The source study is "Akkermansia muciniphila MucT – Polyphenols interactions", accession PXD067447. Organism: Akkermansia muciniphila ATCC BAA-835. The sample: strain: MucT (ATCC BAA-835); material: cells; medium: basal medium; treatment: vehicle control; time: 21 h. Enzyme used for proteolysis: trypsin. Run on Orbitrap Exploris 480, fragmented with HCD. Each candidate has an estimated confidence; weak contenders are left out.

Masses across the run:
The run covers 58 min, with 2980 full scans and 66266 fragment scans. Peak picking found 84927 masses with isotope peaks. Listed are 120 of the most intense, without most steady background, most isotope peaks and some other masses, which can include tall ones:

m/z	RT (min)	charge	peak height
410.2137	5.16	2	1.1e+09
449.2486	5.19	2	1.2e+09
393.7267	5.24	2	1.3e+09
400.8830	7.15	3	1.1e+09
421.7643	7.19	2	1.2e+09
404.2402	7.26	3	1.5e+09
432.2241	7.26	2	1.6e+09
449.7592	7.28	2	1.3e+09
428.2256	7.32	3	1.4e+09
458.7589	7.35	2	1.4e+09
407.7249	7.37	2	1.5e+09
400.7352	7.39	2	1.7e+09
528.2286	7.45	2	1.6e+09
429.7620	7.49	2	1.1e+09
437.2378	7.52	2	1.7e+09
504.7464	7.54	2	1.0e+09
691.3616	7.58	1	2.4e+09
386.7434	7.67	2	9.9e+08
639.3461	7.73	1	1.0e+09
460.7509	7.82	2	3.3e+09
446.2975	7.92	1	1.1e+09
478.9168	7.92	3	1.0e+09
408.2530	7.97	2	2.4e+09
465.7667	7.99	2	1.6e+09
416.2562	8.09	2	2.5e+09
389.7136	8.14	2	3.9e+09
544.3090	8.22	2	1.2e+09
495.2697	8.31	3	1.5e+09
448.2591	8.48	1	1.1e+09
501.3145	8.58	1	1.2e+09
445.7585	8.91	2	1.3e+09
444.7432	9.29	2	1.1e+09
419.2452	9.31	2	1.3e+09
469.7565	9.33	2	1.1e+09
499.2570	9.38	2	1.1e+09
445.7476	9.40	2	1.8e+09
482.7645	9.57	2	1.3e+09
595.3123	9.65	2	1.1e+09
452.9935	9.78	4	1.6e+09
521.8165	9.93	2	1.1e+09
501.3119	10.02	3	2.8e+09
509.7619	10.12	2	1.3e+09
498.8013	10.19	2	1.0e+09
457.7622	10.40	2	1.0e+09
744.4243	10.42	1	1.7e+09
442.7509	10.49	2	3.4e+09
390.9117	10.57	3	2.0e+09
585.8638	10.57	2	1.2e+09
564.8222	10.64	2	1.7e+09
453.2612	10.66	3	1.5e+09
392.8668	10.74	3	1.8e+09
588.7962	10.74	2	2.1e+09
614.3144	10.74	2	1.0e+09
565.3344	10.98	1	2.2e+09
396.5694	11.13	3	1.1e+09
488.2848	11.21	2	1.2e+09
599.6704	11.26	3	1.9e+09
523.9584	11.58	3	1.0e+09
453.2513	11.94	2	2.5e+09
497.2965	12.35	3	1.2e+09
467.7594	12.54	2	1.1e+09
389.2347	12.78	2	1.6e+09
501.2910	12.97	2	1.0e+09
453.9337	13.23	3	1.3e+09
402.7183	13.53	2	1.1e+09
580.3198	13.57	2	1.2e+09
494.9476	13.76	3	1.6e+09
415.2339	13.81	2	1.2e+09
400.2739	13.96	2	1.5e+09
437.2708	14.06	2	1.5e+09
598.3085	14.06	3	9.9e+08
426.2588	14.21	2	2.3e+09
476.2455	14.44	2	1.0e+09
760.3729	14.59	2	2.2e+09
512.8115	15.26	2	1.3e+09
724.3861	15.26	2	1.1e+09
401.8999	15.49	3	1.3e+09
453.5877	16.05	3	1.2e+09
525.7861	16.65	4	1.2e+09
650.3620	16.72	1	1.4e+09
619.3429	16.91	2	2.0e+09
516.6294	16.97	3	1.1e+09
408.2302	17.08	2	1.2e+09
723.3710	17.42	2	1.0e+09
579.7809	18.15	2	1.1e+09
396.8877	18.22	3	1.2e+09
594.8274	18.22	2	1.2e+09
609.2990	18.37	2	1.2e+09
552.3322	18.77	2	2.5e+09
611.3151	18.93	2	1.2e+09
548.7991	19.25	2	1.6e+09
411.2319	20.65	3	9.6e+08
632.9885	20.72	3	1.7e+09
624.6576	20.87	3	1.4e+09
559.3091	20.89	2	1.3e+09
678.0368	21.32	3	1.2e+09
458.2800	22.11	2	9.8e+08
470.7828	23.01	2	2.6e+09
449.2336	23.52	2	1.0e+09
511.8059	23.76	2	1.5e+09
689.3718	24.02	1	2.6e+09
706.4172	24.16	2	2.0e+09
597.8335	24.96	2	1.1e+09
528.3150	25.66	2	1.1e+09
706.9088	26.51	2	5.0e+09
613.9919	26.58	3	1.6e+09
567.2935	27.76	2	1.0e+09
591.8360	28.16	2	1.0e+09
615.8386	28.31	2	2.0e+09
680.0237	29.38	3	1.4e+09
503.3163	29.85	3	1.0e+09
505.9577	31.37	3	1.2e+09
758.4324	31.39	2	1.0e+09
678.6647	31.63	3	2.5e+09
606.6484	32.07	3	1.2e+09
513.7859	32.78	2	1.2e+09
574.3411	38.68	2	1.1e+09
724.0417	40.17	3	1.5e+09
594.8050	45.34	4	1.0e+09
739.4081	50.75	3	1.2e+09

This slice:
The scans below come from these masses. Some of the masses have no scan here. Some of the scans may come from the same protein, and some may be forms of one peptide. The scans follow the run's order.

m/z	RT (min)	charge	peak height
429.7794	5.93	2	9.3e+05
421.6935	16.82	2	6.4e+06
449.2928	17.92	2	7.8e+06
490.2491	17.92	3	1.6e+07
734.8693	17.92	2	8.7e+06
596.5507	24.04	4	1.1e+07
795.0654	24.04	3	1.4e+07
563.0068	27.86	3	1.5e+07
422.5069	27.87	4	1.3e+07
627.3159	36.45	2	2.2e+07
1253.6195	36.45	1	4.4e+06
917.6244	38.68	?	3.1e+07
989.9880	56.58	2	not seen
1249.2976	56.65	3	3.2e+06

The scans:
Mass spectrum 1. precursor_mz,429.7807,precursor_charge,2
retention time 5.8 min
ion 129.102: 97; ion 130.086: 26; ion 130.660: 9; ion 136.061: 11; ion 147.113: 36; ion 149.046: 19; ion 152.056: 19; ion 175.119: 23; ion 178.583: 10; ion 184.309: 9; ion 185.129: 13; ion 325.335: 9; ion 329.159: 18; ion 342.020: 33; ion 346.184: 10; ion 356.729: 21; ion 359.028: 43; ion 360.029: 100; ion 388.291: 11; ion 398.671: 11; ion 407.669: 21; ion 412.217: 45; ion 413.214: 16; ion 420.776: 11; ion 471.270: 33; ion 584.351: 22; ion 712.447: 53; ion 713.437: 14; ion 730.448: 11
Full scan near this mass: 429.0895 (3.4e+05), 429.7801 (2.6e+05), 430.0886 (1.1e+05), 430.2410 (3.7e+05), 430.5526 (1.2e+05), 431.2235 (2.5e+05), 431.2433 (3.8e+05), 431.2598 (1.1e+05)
Peak annotations: 147.113 (y1 +K) | 388.291 (y3 +LK) | 730.448 (y6 +RAD) | 471.270 (b4) | 584.351 (b5 +L) | 712.447 (b6 +K) | 356.729 (b6^2) | 129.102 (y1-H2O) | 130.086 (y1-NH3) | 713.437 (y6-NH3) | 420.776 (prec-H2O^2)
Sequences that fit:
#1 KRADLKK, 0.40
Protein: indole-3-glycerol-phosphate synthase (Amuc_0552, B2UP20), if the peptide is right

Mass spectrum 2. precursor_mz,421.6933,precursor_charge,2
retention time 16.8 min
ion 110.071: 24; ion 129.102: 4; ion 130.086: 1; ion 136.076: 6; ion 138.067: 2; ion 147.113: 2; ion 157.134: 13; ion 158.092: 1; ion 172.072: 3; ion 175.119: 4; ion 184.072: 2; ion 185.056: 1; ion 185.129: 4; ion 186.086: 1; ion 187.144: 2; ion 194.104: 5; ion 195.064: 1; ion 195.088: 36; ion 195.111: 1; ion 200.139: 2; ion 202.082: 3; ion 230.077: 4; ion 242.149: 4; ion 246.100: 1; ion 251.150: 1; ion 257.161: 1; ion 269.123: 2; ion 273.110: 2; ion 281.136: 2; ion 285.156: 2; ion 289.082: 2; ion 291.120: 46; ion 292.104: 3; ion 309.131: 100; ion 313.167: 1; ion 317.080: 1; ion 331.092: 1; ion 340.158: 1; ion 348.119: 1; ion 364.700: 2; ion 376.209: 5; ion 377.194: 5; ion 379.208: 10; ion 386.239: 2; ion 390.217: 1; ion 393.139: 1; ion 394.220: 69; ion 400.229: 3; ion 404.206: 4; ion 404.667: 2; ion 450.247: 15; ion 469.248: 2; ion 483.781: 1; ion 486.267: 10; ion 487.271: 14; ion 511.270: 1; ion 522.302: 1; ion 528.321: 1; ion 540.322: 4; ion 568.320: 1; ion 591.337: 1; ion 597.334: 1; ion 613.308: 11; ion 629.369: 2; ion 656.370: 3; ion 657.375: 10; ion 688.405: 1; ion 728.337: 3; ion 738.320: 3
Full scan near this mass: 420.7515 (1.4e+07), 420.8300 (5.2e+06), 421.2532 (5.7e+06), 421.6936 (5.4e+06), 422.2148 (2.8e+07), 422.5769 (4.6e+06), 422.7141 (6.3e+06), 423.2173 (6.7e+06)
Peak annotations: 175.119 (y1 +R) | 379.208 (y3 +GF) | 450.247 (y4 +A) | 613.308 (y5 +Y) | 728.337 (y6 +D) | 230.077 (b2 +ND) | 393.139 (b3 +Y) | 158.092 (y1-NH3) | 202.082 (a2) | 136.076 (imm Y)
Sequences that fit:
#1 NDYAGFR, 0.90
Protein: indole-3-glycerol-phosphate synthase (Amuc_0552, B2UP20)

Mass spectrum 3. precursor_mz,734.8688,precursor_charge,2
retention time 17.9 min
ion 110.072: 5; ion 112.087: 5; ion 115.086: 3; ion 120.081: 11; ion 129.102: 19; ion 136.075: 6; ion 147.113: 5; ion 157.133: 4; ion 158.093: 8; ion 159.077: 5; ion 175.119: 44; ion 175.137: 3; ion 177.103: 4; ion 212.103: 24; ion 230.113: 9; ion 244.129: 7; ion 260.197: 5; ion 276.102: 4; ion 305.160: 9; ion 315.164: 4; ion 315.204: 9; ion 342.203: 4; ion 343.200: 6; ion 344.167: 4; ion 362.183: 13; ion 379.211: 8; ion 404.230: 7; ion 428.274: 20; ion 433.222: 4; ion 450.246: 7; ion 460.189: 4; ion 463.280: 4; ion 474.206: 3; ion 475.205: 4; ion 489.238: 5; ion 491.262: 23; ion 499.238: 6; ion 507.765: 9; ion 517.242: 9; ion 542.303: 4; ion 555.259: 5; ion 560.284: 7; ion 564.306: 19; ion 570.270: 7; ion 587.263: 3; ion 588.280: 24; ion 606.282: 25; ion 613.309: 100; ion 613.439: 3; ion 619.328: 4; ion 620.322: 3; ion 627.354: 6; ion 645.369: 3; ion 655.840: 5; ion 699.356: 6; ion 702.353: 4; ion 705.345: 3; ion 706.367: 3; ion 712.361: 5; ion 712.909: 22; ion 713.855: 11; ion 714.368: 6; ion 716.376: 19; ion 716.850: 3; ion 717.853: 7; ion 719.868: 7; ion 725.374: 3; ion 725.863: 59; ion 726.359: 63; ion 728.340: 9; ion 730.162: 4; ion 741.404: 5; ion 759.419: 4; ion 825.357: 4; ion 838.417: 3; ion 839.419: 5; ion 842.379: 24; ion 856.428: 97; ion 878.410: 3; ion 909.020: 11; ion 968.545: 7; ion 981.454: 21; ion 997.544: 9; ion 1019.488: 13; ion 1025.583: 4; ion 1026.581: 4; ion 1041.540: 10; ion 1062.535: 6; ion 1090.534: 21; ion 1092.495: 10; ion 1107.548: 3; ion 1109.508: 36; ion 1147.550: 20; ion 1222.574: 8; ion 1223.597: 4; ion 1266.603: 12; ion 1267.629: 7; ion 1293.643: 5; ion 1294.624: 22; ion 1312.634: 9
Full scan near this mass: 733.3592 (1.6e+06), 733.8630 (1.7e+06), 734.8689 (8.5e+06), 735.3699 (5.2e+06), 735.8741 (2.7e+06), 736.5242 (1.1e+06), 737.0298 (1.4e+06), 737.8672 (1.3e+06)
Relative to scan 2, this peptide measures about 626.35 Da heavier. Recurring here: that scan's y1, y3, y4, y5 and y6. Shifted by that mass: that scan's b2 to 856.428 (b8 here), b3 to 1019.488 (b9 here).
Peak annotations: 175.119 (y1 +R) | 379.211 (y3 +GF) | 450.246 (y4 +A) | 613.309 (y5 +Y) | 728.340 (y6 +D) | 842.379 (y7 +N) | 620.322 (y10^2 +IQR) | 655.840 (y11^2 +A) | 699.356 (y12^2 +S) | 159.077 (b2 +AS) | 230.113 (b3 +A) | 343.200 (b4 +I) | 627.354 (b6 +QR) | 741.404 (b7 +N) | 856.428 (b8 +D) | 1019.488 (b9 +Y) | 1090.534 (b10 +A) | 1147.550 (b11 +G) | 1294.624 (b12 +F) | 158.093 (y1-NH3) | 305.160 (y2-NH3) | 362.183 (y3-NH3) | 433.222 (y4-NH3) | 825.357 (y7-NH3) | 981.454 (y8-NH3) | 1109.508 (y9-NH3) | 555.259 (y9-NH3^2) | 1222.574 (y10-NH3) | 1293.643 (y11-NH3) | 212.103 (b3-H2O) | 838.417 (b8-H2O) | 315.204 (a4) | 1062.535 (a10) | 725.863 (prec-H2O^2) | 726.359 (prec-NH3^2) | 112.087 (imm R-NH3) | 120.081 (imm F) | 136.075 (imm Y)
Sequences that fit:
#1 ASAIQRNDYAGFR, 0.99
Protein: indole-3-glycerol-phosphate synthase (Amuc_0552, B2UP20)

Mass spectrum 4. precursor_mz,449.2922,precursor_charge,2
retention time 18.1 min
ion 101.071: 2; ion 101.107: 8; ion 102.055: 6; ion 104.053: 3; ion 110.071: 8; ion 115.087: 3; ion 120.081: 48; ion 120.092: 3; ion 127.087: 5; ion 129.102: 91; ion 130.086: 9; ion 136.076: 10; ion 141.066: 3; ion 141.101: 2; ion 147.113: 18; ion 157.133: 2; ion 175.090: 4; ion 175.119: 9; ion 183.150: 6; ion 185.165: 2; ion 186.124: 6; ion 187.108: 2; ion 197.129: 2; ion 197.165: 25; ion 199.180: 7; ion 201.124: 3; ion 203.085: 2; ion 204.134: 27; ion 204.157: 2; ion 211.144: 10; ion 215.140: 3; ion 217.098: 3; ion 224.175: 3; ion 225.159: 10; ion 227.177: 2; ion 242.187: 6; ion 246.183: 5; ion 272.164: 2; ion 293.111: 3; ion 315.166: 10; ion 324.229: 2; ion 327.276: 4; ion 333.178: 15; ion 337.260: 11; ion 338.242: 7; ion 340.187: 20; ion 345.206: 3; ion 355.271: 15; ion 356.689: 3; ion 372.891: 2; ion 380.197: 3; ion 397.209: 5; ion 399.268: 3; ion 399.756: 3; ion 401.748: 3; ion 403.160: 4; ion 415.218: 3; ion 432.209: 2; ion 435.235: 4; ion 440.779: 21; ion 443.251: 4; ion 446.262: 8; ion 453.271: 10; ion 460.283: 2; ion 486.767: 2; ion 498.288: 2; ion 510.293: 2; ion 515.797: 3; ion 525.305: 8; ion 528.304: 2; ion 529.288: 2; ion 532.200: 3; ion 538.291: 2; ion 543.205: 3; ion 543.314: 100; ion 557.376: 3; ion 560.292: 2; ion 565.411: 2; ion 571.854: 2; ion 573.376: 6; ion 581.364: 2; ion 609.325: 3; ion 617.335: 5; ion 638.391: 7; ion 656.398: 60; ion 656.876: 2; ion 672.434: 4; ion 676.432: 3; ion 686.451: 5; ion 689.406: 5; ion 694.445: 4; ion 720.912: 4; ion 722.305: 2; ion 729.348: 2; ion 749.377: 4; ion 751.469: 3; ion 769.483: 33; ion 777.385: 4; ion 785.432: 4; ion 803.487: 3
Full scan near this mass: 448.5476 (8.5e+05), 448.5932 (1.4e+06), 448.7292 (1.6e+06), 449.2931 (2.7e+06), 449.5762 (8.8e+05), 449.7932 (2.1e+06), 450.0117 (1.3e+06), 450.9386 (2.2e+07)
Peak annotations: 147.113 (y1 +K) | 204.134 (y2 +G) | 333.178 (y3 +E) | 446.262 (y4 +L) | 543.314 (y5 +P) | 272.164 (y5^2) | 656.398 (y6 +L) | 769.483 (y7 +L) | 242.187 (b2 +KL) | 355.271 (b3 +L) | 565.411 (b5 +PL) | 694.445 (b6 +E) | 751.469 (b7 +G) | 129.102 (y1-H2O) | 130.086 (y1-NH3) | 186.124 (y2-H2O) | 187.108 (y2-NH3) | 315.166 (y3-H2O) | 525.305 (y5-H2O) | 638.391 (y6-H2O) | 224.175 (b2-H2O) | 225.159 (b2-NH3) | 337.260 (b3-H2O) | 338.242 (b3-NH3) | 676.432 (b6-H2O) | 101.107 (a1) | 327.276 (a3) | 440.779 (prec-NH3^2) | 183.150 (int LP-CO) | 199.180 (int LL-CO) | 211.144 (int LP) | 227.177 (int LL) | 324.229 (int LLP) | 340.187 (int PLE) | 397.209 (int PLEG) | 453.271 (int LPLE) | 102.055 (imm E)
Sequences that fit:
#1 KLLPLEGK, 0.75
#2 KILPLEGK, 0.20
Leucine and isoleucine cannot be told apart here.
Protein: indole-3-glycerol-phosphate synthase (Amuc_0552, B2UP20)

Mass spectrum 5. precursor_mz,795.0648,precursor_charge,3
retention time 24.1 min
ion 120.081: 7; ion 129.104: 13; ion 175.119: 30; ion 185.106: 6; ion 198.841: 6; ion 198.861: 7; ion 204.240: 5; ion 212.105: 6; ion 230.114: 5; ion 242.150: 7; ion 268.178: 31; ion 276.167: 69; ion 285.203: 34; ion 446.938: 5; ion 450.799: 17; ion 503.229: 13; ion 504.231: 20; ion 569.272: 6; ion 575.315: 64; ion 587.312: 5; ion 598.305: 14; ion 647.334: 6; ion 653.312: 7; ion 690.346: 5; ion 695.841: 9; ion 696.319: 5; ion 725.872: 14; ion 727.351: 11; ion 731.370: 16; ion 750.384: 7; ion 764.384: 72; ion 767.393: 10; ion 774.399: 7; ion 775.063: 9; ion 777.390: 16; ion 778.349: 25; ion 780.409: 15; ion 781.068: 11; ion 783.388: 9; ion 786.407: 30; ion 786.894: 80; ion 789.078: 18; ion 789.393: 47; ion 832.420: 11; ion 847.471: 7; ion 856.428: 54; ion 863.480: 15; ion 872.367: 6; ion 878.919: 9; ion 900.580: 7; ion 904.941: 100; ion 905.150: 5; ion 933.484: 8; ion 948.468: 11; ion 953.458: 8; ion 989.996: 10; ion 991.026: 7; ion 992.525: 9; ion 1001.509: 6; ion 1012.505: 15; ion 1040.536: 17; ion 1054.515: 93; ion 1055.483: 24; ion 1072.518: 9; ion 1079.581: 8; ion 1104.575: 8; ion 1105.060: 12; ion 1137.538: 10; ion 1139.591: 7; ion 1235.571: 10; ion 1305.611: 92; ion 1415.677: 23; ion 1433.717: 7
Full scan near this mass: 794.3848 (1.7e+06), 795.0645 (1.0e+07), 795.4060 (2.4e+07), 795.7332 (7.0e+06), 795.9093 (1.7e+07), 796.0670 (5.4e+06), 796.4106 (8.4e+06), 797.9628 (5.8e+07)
Against scan 3, this peptide measures about 914.45 Da heavier. The peaks in common include scan 3's b3, b8 and y1.
Peak annotations: 175.119 (y1 +R) | 276.167 (y2 +T) | 575.315 (y5 +LGE) | 690.346 (y6 +D) | 832.420 (y8 +AA) | 647.334 (y12^2) | 764.384 (y14^2 +YA) | 878.919 (y16^2 +ND) | 230.114 (b3 +ASA) | 856.428 (b8) | 725.872 (b13^2) | 904.941 (b17^2) | 989.996 (b19^2 +LG) | 1054.515 (b20^2 +E) | 948.468 (y17-NH3^2) | 212.105 (b3-H2O) | 1072.518 (b10-H2O) | 767.393 (b14-H2O^2) | 789.393 (prec-NH3^3) | 242.150 (int IQ) | 120.081 (imm F)
Sequences that fit:
#1 ASAIQRNDYAGFRTAADLGETR, 0.99
Protein: indole-3-glycerol-phosphate synthase (Amuc_0552, B2UP20)
Likely also present: KRPAPSPEEFFER [z=2] - 285.203 (b2) | 598.305 (y4) | 863.480 (b8) | 992.525 (b9) | 1139.591 (b10) | 1305.611 (y11)

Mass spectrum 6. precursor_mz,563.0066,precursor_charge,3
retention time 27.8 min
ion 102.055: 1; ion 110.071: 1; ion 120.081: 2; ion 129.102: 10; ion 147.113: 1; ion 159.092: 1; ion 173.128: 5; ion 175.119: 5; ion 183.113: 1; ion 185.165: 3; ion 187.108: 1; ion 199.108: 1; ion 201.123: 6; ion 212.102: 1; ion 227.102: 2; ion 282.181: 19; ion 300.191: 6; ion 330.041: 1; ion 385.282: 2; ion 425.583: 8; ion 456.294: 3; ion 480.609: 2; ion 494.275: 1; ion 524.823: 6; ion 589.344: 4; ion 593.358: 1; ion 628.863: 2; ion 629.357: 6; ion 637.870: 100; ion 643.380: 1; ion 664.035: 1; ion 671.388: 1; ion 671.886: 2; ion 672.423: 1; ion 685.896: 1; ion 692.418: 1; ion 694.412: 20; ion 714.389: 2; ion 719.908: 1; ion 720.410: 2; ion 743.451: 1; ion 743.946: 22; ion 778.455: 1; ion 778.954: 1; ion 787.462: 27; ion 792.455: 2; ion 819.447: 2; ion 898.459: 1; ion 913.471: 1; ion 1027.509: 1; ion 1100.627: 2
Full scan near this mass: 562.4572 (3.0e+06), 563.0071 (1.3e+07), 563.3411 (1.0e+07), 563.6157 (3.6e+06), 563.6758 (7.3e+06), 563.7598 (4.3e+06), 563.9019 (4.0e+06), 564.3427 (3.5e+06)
Peak annotations: 175.119 (y1 +R) | 456.294 (y4 +PAL) | 593.358 (y5 +H) | 692.418 (y6 +V) | 524.823 (y9^2 +ISR) | 589.344 (y10^2 +E) | 637.870 (y11^2 +P) | 694.412 (y12^2 +I) | 743.946 (y13^2 +V) | 787.462 (y14^2 +S) | 201.123 (b2 +LS) | 300.191 (b3 +V) | 628.863 (y11-H2O^2) | 629.357 (y11-NH3^2) | 685.896 (y12-NH3^2) | 778.455 (y14-H2O^2) | 778.954 (y14-NH3^2) | 183.113 (b2-H2O) | 282.181 (b3-H2O) | 173.128 (a2) | 187.108 (int SV) | 199.108 (int PE-CO) | 227.102 (int PE) | 102.055 (imm E) | 110.071 (imm H)
Sequences that fit:
#1 LSVIPEISRVHPALR, 0.99
Protein: indole-3-glycerol-phosphate synthase (Amuc_0552, B2UP20)

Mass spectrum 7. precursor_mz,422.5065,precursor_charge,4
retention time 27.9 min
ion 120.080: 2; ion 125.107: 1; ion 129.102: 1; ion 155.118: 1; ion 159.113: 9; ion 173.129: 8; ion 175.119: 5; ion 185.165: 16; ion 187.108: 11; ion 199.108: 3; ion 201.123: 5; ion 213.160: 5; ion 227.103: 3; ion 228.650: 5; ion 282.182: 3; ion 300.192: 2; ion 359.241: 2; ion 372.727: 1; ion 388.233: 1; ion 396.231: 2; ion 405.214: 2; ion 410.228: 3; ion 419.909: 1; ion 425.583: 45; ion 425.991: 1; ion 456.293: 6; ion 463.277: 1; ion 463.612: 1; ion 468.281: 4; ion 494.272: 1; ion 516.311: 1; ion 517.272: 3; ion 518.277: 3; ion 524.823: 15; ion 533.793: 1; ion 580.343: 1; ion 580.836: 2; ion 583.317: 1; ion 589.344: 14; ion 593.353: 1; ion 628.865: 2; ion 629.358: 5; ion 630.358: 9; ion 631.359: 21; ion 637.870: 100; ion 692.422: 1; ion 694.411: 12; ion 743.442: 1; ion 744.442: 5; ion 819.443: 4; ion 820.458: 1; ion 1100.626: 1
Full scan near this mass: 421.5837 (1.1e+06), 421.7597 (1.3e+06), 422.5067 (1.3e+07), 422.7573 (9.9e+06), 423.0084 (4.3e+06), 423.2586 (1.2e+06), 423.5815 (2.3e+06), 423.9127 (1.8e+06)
Same neutral mass as scan 6, in a different charge state and at about the same time. Shared peaks include that scan's y1, y4, y5, y6, y9^2, y10^2, y11^2 and y12^2.
Peak annotations: 175.119 (y1 +R) | 359.241 (y3 +AL) | 456.293 (y4 +P) | 228.650 (y4^2) | 593.353 (y5 +H) | 692.422 (y6 +V) | 468.281 (y8^2 +SR) | 524.823 (y9^2 +I) | 589.344 (y10^2 +E) | 637.870 (y11^2 +P) | 425.583 (y11^3) | 694.411 (y12^2 +I) | 463.277 (y12^3) | 201.123 (b2 +LS) | 300.192 (b3 +V) | 516.311 (y9-NH3^2) | 580.343 (y10-H2O^2) | 580.836 (y10-NH3^2) | 628.865 (y11-H2O^2) | 629.358 (y11-NH3^2) | 282.182 (b3-H2O) | 173.129 (a2) | 159.113 (int SV-CO) | 185.165 (int VI-CO) | 187.108 (int SV) | 199.108 (int PE-CO) | 213.160 (int VI) | 227.103 (int PE) | 583.317 (int PEISR) | 463.612 (y12^3 13C)
Sequences that fit:
#1 LSVIPEISRVHPALR, 0.99
Protein: indole-3-glycerol-phosphate synthase (Amuc_0552, B2UP20)

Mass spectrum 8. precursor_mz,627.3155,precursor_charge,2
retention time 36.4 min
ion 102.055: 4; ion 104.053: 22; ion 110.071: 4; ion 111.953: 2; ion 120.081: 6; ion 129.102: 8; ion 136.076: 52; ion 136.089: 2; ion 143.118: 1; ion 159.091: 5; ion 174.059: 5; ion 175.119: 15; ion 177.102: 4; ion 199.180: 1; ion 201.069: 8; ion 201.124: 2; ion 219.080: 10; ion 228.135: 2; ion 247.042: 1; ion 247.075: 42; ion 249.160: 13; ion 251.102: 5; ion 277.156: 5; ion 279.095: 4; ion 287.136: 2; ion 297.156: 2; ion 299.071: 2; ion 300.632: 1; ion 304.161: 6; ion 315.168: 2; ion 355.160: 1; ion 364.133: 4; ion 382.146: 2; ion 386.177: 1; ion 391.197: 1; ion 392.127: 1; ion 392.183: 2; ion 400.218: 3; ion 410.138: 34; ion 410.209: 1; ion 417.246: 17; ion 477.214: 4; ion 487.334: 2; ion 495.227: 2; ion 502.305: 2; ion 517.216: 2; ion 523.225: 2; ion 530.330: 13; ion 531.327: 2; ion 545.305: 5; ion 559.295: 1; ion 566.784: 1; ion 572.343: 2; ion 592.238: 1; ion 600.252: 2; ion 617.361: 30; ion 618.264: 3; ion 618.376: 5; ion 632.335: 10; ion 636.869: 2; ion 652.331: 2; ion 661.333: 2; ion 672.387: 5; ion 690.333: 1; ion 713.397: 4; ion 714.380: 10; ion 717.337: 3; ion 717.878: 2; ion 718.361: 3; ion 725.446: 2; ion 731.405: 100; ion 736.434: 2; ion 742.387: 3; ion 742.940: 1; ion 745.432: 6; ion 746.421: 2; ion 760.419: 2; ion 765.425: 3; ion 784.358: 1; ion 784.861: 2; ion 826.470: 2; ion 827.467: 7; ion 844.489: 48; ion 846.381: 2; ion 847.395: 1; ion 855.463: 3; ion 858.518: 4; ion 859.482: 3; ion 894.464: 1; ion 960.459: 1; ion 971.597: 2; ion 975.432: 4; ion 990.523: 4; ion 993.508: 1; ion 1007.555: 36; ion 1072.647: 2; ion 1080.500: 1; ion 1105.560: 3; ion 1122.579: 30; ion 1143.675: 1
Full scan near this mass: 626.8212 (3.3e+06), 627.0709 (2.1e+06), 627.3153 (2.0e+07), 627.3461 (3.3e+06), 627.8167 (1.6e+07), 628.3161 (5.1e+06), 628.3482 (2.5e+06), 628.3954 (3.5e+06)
Peak annotations: 175.119 (y1 +R) | 304.161 (y2 +E) | 417.246 (y3 +L) | 530.330 (y4 +I) | 617.361 (y5 +S) | 731.405 (y6 +N) | 844.489 (y7 +L) | 1007.555 (y8 +Y) | 1122.579 (y9 +D) | 247.075 (b2 +MD) | 410.138 (b3 +Y) | 523.225 (b4 +L) | 287.136 (y2-NH3) | 400.218 (y3-NH3) | 713.397 (y6-H2O) | 714.380 (y6-NH3) | 827.467 (y7-NH3) | 990.523 (y8-NH3) | 1105.560 (y9-NH3) | 392.127 (b3-H2O) | 219.080 (a2) | 382.146 (a3) | 495.227 (a4) | 201.124 (int SI) | 228.135 (int LN) | 249.160 (int YL-CO) | 251.102 (int DY-CO) | 277.156 (int YL) | 279.095 (int DY) | 297.156 (int LNS-H2O) | 315.168 (int LNS) | 391.197 (int YLN) | 392.183 (int DYL) | 102.055 (imm E) | 104.053 (imm M) | 136.076 (imm Y)
Sequences that fit:
#1 MDYLNSILER, 0.99
Protein: indole-3-glycerol-phosphate synthase (Amuc_0552, B2UP20)
Likely also present: RDNMTVEEWAEATLIKDAQKR [z=4] - 386.177 (b3) | 517.216 (b4) | 618.264 (b5) | 717.337 (b6) | 745.432 (y6) | 846.381 (b7) | 858.518 (y7) | 971.597 (y8) | 1072.647 (y9)

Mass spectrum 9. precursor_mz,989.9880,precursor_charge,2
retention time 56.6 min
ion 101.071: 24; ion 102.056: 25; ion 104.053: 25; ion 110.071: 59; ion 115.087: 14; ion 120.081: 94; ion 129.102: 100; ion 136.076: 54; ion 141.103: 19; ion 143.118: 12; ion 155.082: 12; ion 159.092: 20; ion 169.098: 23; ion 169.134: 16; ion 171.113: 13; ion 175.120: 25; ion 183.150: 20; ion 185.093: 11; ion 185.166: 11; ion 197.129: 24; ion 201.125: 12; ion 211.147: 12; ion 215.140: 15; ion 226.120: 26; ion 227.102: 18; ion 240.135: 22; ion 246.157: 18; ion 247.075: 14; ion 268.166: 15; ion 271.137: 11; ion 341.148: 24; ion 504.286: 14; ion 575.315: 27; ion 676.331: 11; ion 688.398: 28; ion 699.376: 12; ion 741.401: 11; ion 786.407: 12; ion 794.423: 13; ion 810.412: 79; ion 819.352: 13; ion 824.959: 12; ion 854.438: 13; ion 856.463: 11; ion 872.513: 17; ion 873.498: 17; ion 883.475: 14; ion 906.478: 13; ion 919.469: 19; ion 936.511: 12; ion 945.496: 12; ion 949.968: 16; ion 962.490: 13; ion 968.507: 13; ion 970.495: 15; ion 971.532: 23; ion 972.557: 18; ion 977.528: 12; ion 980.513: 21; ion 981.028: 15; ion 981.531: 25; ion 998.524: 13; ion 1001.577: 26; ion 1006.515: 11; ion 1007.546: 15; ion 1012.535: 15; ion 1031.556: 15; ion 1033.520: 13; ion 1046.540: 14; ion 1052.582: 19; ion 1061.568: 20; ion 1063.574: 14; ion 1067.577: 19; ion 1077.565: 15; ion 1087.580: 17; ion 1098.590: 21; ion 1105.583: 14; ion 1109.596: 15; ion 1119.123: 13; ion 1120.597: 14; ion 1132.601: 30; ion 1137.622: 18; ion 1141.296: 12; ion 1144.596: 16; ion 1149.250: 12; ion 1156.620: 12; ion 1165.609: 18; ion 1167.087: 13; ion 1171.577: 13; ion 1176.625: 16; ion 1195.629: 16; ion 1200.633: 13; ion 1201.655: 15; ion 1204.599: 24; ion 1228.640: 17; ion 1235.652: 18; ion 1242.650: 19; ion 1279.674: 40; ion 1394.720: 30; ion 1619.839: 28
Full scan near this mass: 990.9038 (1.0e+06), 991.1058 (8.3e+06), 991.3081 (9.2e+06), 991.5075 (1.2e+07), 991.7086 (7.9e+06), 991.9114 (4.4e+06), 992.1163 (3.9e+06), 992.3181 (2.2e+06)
Peak annotations: 504.286 (y4) | 575.315 (y5 +A) | 688.398 (y6 +L) | 872.513 (y8 +AI) | 1001.577 (y9 +E) | 1132.601 (y10 +M) | 1279.674 (y11 +F) | 1394.720 (y12 +D) | 1619.839 (y14 +PQ) | 810.412 (y14^2) | 247.075 (b2 +MD) | 341.148 (int PQD) | 101.071 (imm Q) | 102.056 (imm E) | 104.053 (imm M) | 120.081 (imm F)
Sequences that fit:
#1 MDIPQDFMEAILALRTD, 0.99
Protein: indole-3-glycerol-phosphate synthase (Amuc_0552, B2UP20)

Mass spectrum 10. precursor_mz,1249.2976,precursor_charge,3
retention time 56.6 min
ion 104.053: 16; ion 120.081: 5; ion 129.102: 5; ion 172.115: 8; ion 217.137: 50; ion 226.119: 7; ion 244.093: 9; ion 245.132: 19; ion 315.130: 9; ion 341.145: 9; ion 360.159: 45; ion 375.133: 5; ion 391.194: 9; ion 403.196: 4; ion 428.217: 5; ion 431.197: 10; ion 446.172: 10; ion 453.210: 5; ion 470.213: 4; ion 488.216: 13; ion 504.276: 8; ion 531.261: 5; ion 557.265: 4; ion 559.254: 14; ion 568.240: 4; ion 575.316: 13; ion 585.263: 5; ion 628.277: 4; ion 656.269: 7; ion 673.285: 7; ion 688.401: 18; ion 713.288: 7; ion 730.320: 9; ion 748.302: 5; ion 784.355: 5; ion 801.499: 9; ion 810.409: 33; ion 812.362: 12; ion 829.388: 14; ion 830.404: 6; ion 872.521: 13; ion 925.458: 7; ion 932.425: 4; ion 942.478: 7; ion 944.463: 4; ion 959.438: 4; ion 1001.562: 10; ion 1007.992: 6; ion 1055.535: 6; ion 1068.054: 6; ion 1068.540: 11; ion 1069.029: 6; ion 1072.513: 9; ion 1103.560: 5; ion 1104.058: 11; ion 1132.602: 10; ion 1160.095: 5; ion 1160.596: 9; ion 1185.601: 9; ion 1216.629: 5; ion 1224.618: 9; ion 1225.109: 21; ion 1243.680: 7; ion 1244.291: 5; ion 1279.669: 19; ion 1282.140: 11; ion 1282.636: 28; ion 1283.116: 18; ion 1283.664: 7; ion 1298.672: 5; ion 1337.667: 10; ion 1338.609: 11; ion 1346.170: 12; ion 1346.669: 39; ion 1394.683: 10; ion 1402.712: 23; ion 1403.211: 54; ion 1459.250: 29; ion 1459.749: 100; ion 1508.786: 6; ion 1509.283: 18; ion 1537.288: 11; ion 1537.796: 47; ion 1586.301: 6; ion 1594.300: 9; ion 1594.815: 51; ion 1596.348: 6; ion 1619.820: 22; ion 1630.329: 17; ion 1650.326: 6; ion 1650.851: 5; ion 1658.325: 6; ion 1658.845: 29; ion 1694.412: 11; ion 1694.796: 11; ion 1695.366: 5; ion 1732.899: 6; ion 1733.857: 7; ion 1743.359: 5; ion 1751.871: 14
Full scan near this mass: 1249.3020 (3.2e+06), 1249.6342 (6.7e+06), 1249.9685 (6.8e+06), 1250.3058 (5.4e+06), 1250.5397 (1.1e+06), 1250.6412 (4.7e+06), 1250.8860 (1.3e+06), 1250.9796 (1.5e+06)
Relative to scan 9, this peptide measures about 1766.91 Da heavier. The peaks in common include scan 9's y5, y6, y8, y9, y10, y11, y14 and y14^2.
Peak annotations: 391.194 (y3 +RTD) | 504.276 (y4 +L) | 575.316 (y5 +A) | 688.401 (y6 +L) | 872.521 (y8 +AI) | 1001.562 (y9 +E) | 1132.602 (y10 +M) | 1279.669 (y11 +F) | 1394.683 (y12 +D) | 1619.820 (y14 +PQ) | 810.409 (y14^2) | 1732.899 (y15 +I) | 1068.054 (y18^2 +RMD) | 1103.560 (y19^2 +A) | 1160.095 (y20^2 +L) | 1224.618 (y21^2 +E) | 1282.140 (y22^2 +D) | 1346.170 (y23^2 +Q) | 1402.712 (y24^2 +L) | 1459.250 (y25^2 +L) | 1508.786 (y26^2 +V) | 1537.288 (y27^2 +G) | 1594.300 (y28^2 +N) | 1658.325 (y30^2 +GA) | 245.132 (b2 +ML) | 360.159 (b3 +D) | 431.197 (b4 +A) | 488.216 (b5 +G) | 559.254 (b6 +A) | 730.320 (b8 +NG) | 829.388 (b9 +V) | 942.478 (b10 +L) | 1586.301 (b29^2) | 1337.667 (y23-NH3^2) | 470.213 (b5-H2O) | 656.269 (b7-NH3) | 713.288 (b8-NH3) | 812.362 (b9-NH3) | 925.458 (b10-NH3) | 1104.058 (b21-NH3^2) | 1225.109 (b23-H2O^2) | 217.137 (a2) | 531.261 (a6) | 226.119 (int PQ) | 244.093 (int QD) | 315.130 (int DAGA) | 341.145 (int PQD) | 748.302 (int PQDFME) | 104.053 (imm M) | 120.081 (imm F) | 1160.596 (y20^2 13C) | 1282.636 (y22^2 13C) | 1346.669 (y23^2 13C) | 1403.211 (y24^2 13C) | 1509.283 (y26^2 13C)
Sequences that fit:
#1 MLDAGANGVLLQDELARMDIPQDFMEAILALRTD, 0.99
Protein: indole-3-glycerol-phosphate synthase (Amuc_0552, B2UP20)

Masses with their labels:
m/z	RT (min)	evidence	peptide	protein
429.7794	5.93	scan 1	KRADLKK (only a guess)	indole-3-glycerol-phosphate synthase (B2UP20), if the peptide is right
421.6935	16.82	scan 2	NDYAGFR	indole-3-glycerol-phosphate synthase (B2UP20)
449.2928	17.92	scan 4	KLLPLEGK (I or L uncertain)	indole-3-glycerol-phosphate synthase (B2UP20)
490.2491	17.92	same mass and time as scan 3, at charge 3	ASAIQRNDYAGFR	indole-3-glycerol-phosphate synthase (B2UP20)
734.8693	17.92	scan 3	ASAIQRNDYAGFR	indole-3-glycerol-phosphate synthase (B2UP20)
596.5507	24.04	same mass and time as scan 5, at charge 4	ASAIQRNDYAGFRTAADLGETR	indole-3-glycerol-phosphate synthase (B2UP20)
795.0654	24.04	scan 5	ASAIQRNDYAGFRTAADLGETR	indole-3-glycerol-phosphate synthase (B2UP20)
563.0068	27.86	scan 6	LSVIPEISRVHPALR	indole-3-glycerol-phosphate synthase (B2UP20)
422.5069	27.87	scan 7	LSVIPEISRVHPALR	indole-3-glycerol-phosphate synthase (B2UP20)
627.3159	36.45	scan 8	MDYLNSILER	indole-3-glycerol-phosphate synthase (B2UP20)
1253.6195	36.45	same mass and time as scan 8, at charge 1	MDYLNSILER	indole-3-glycerol-phosphate synthase (B2UP20)
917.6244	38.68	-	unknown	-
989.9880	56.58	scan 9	MDIPQDFMEAILALRTD	indole-3-glycerol-phosphate synthase (B2UP20)
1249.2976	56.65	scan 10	MLDAGANGVLLQDELARMDIPQDFMEAILALRTD	indole-3-glycerol-phosphate synthase (B2UP20)

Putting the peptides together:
- Scans 2, 3, 4, 5, 6, 7, 8, 9 and 10: 8 peptides of indole-3-glycerol-phosphate synthase (Amuc_0552, B2UP20). These scans cover residues 1-10, 17-24, 27-63 and 228-261 of its 261 residues. Scan 1 may belong here too.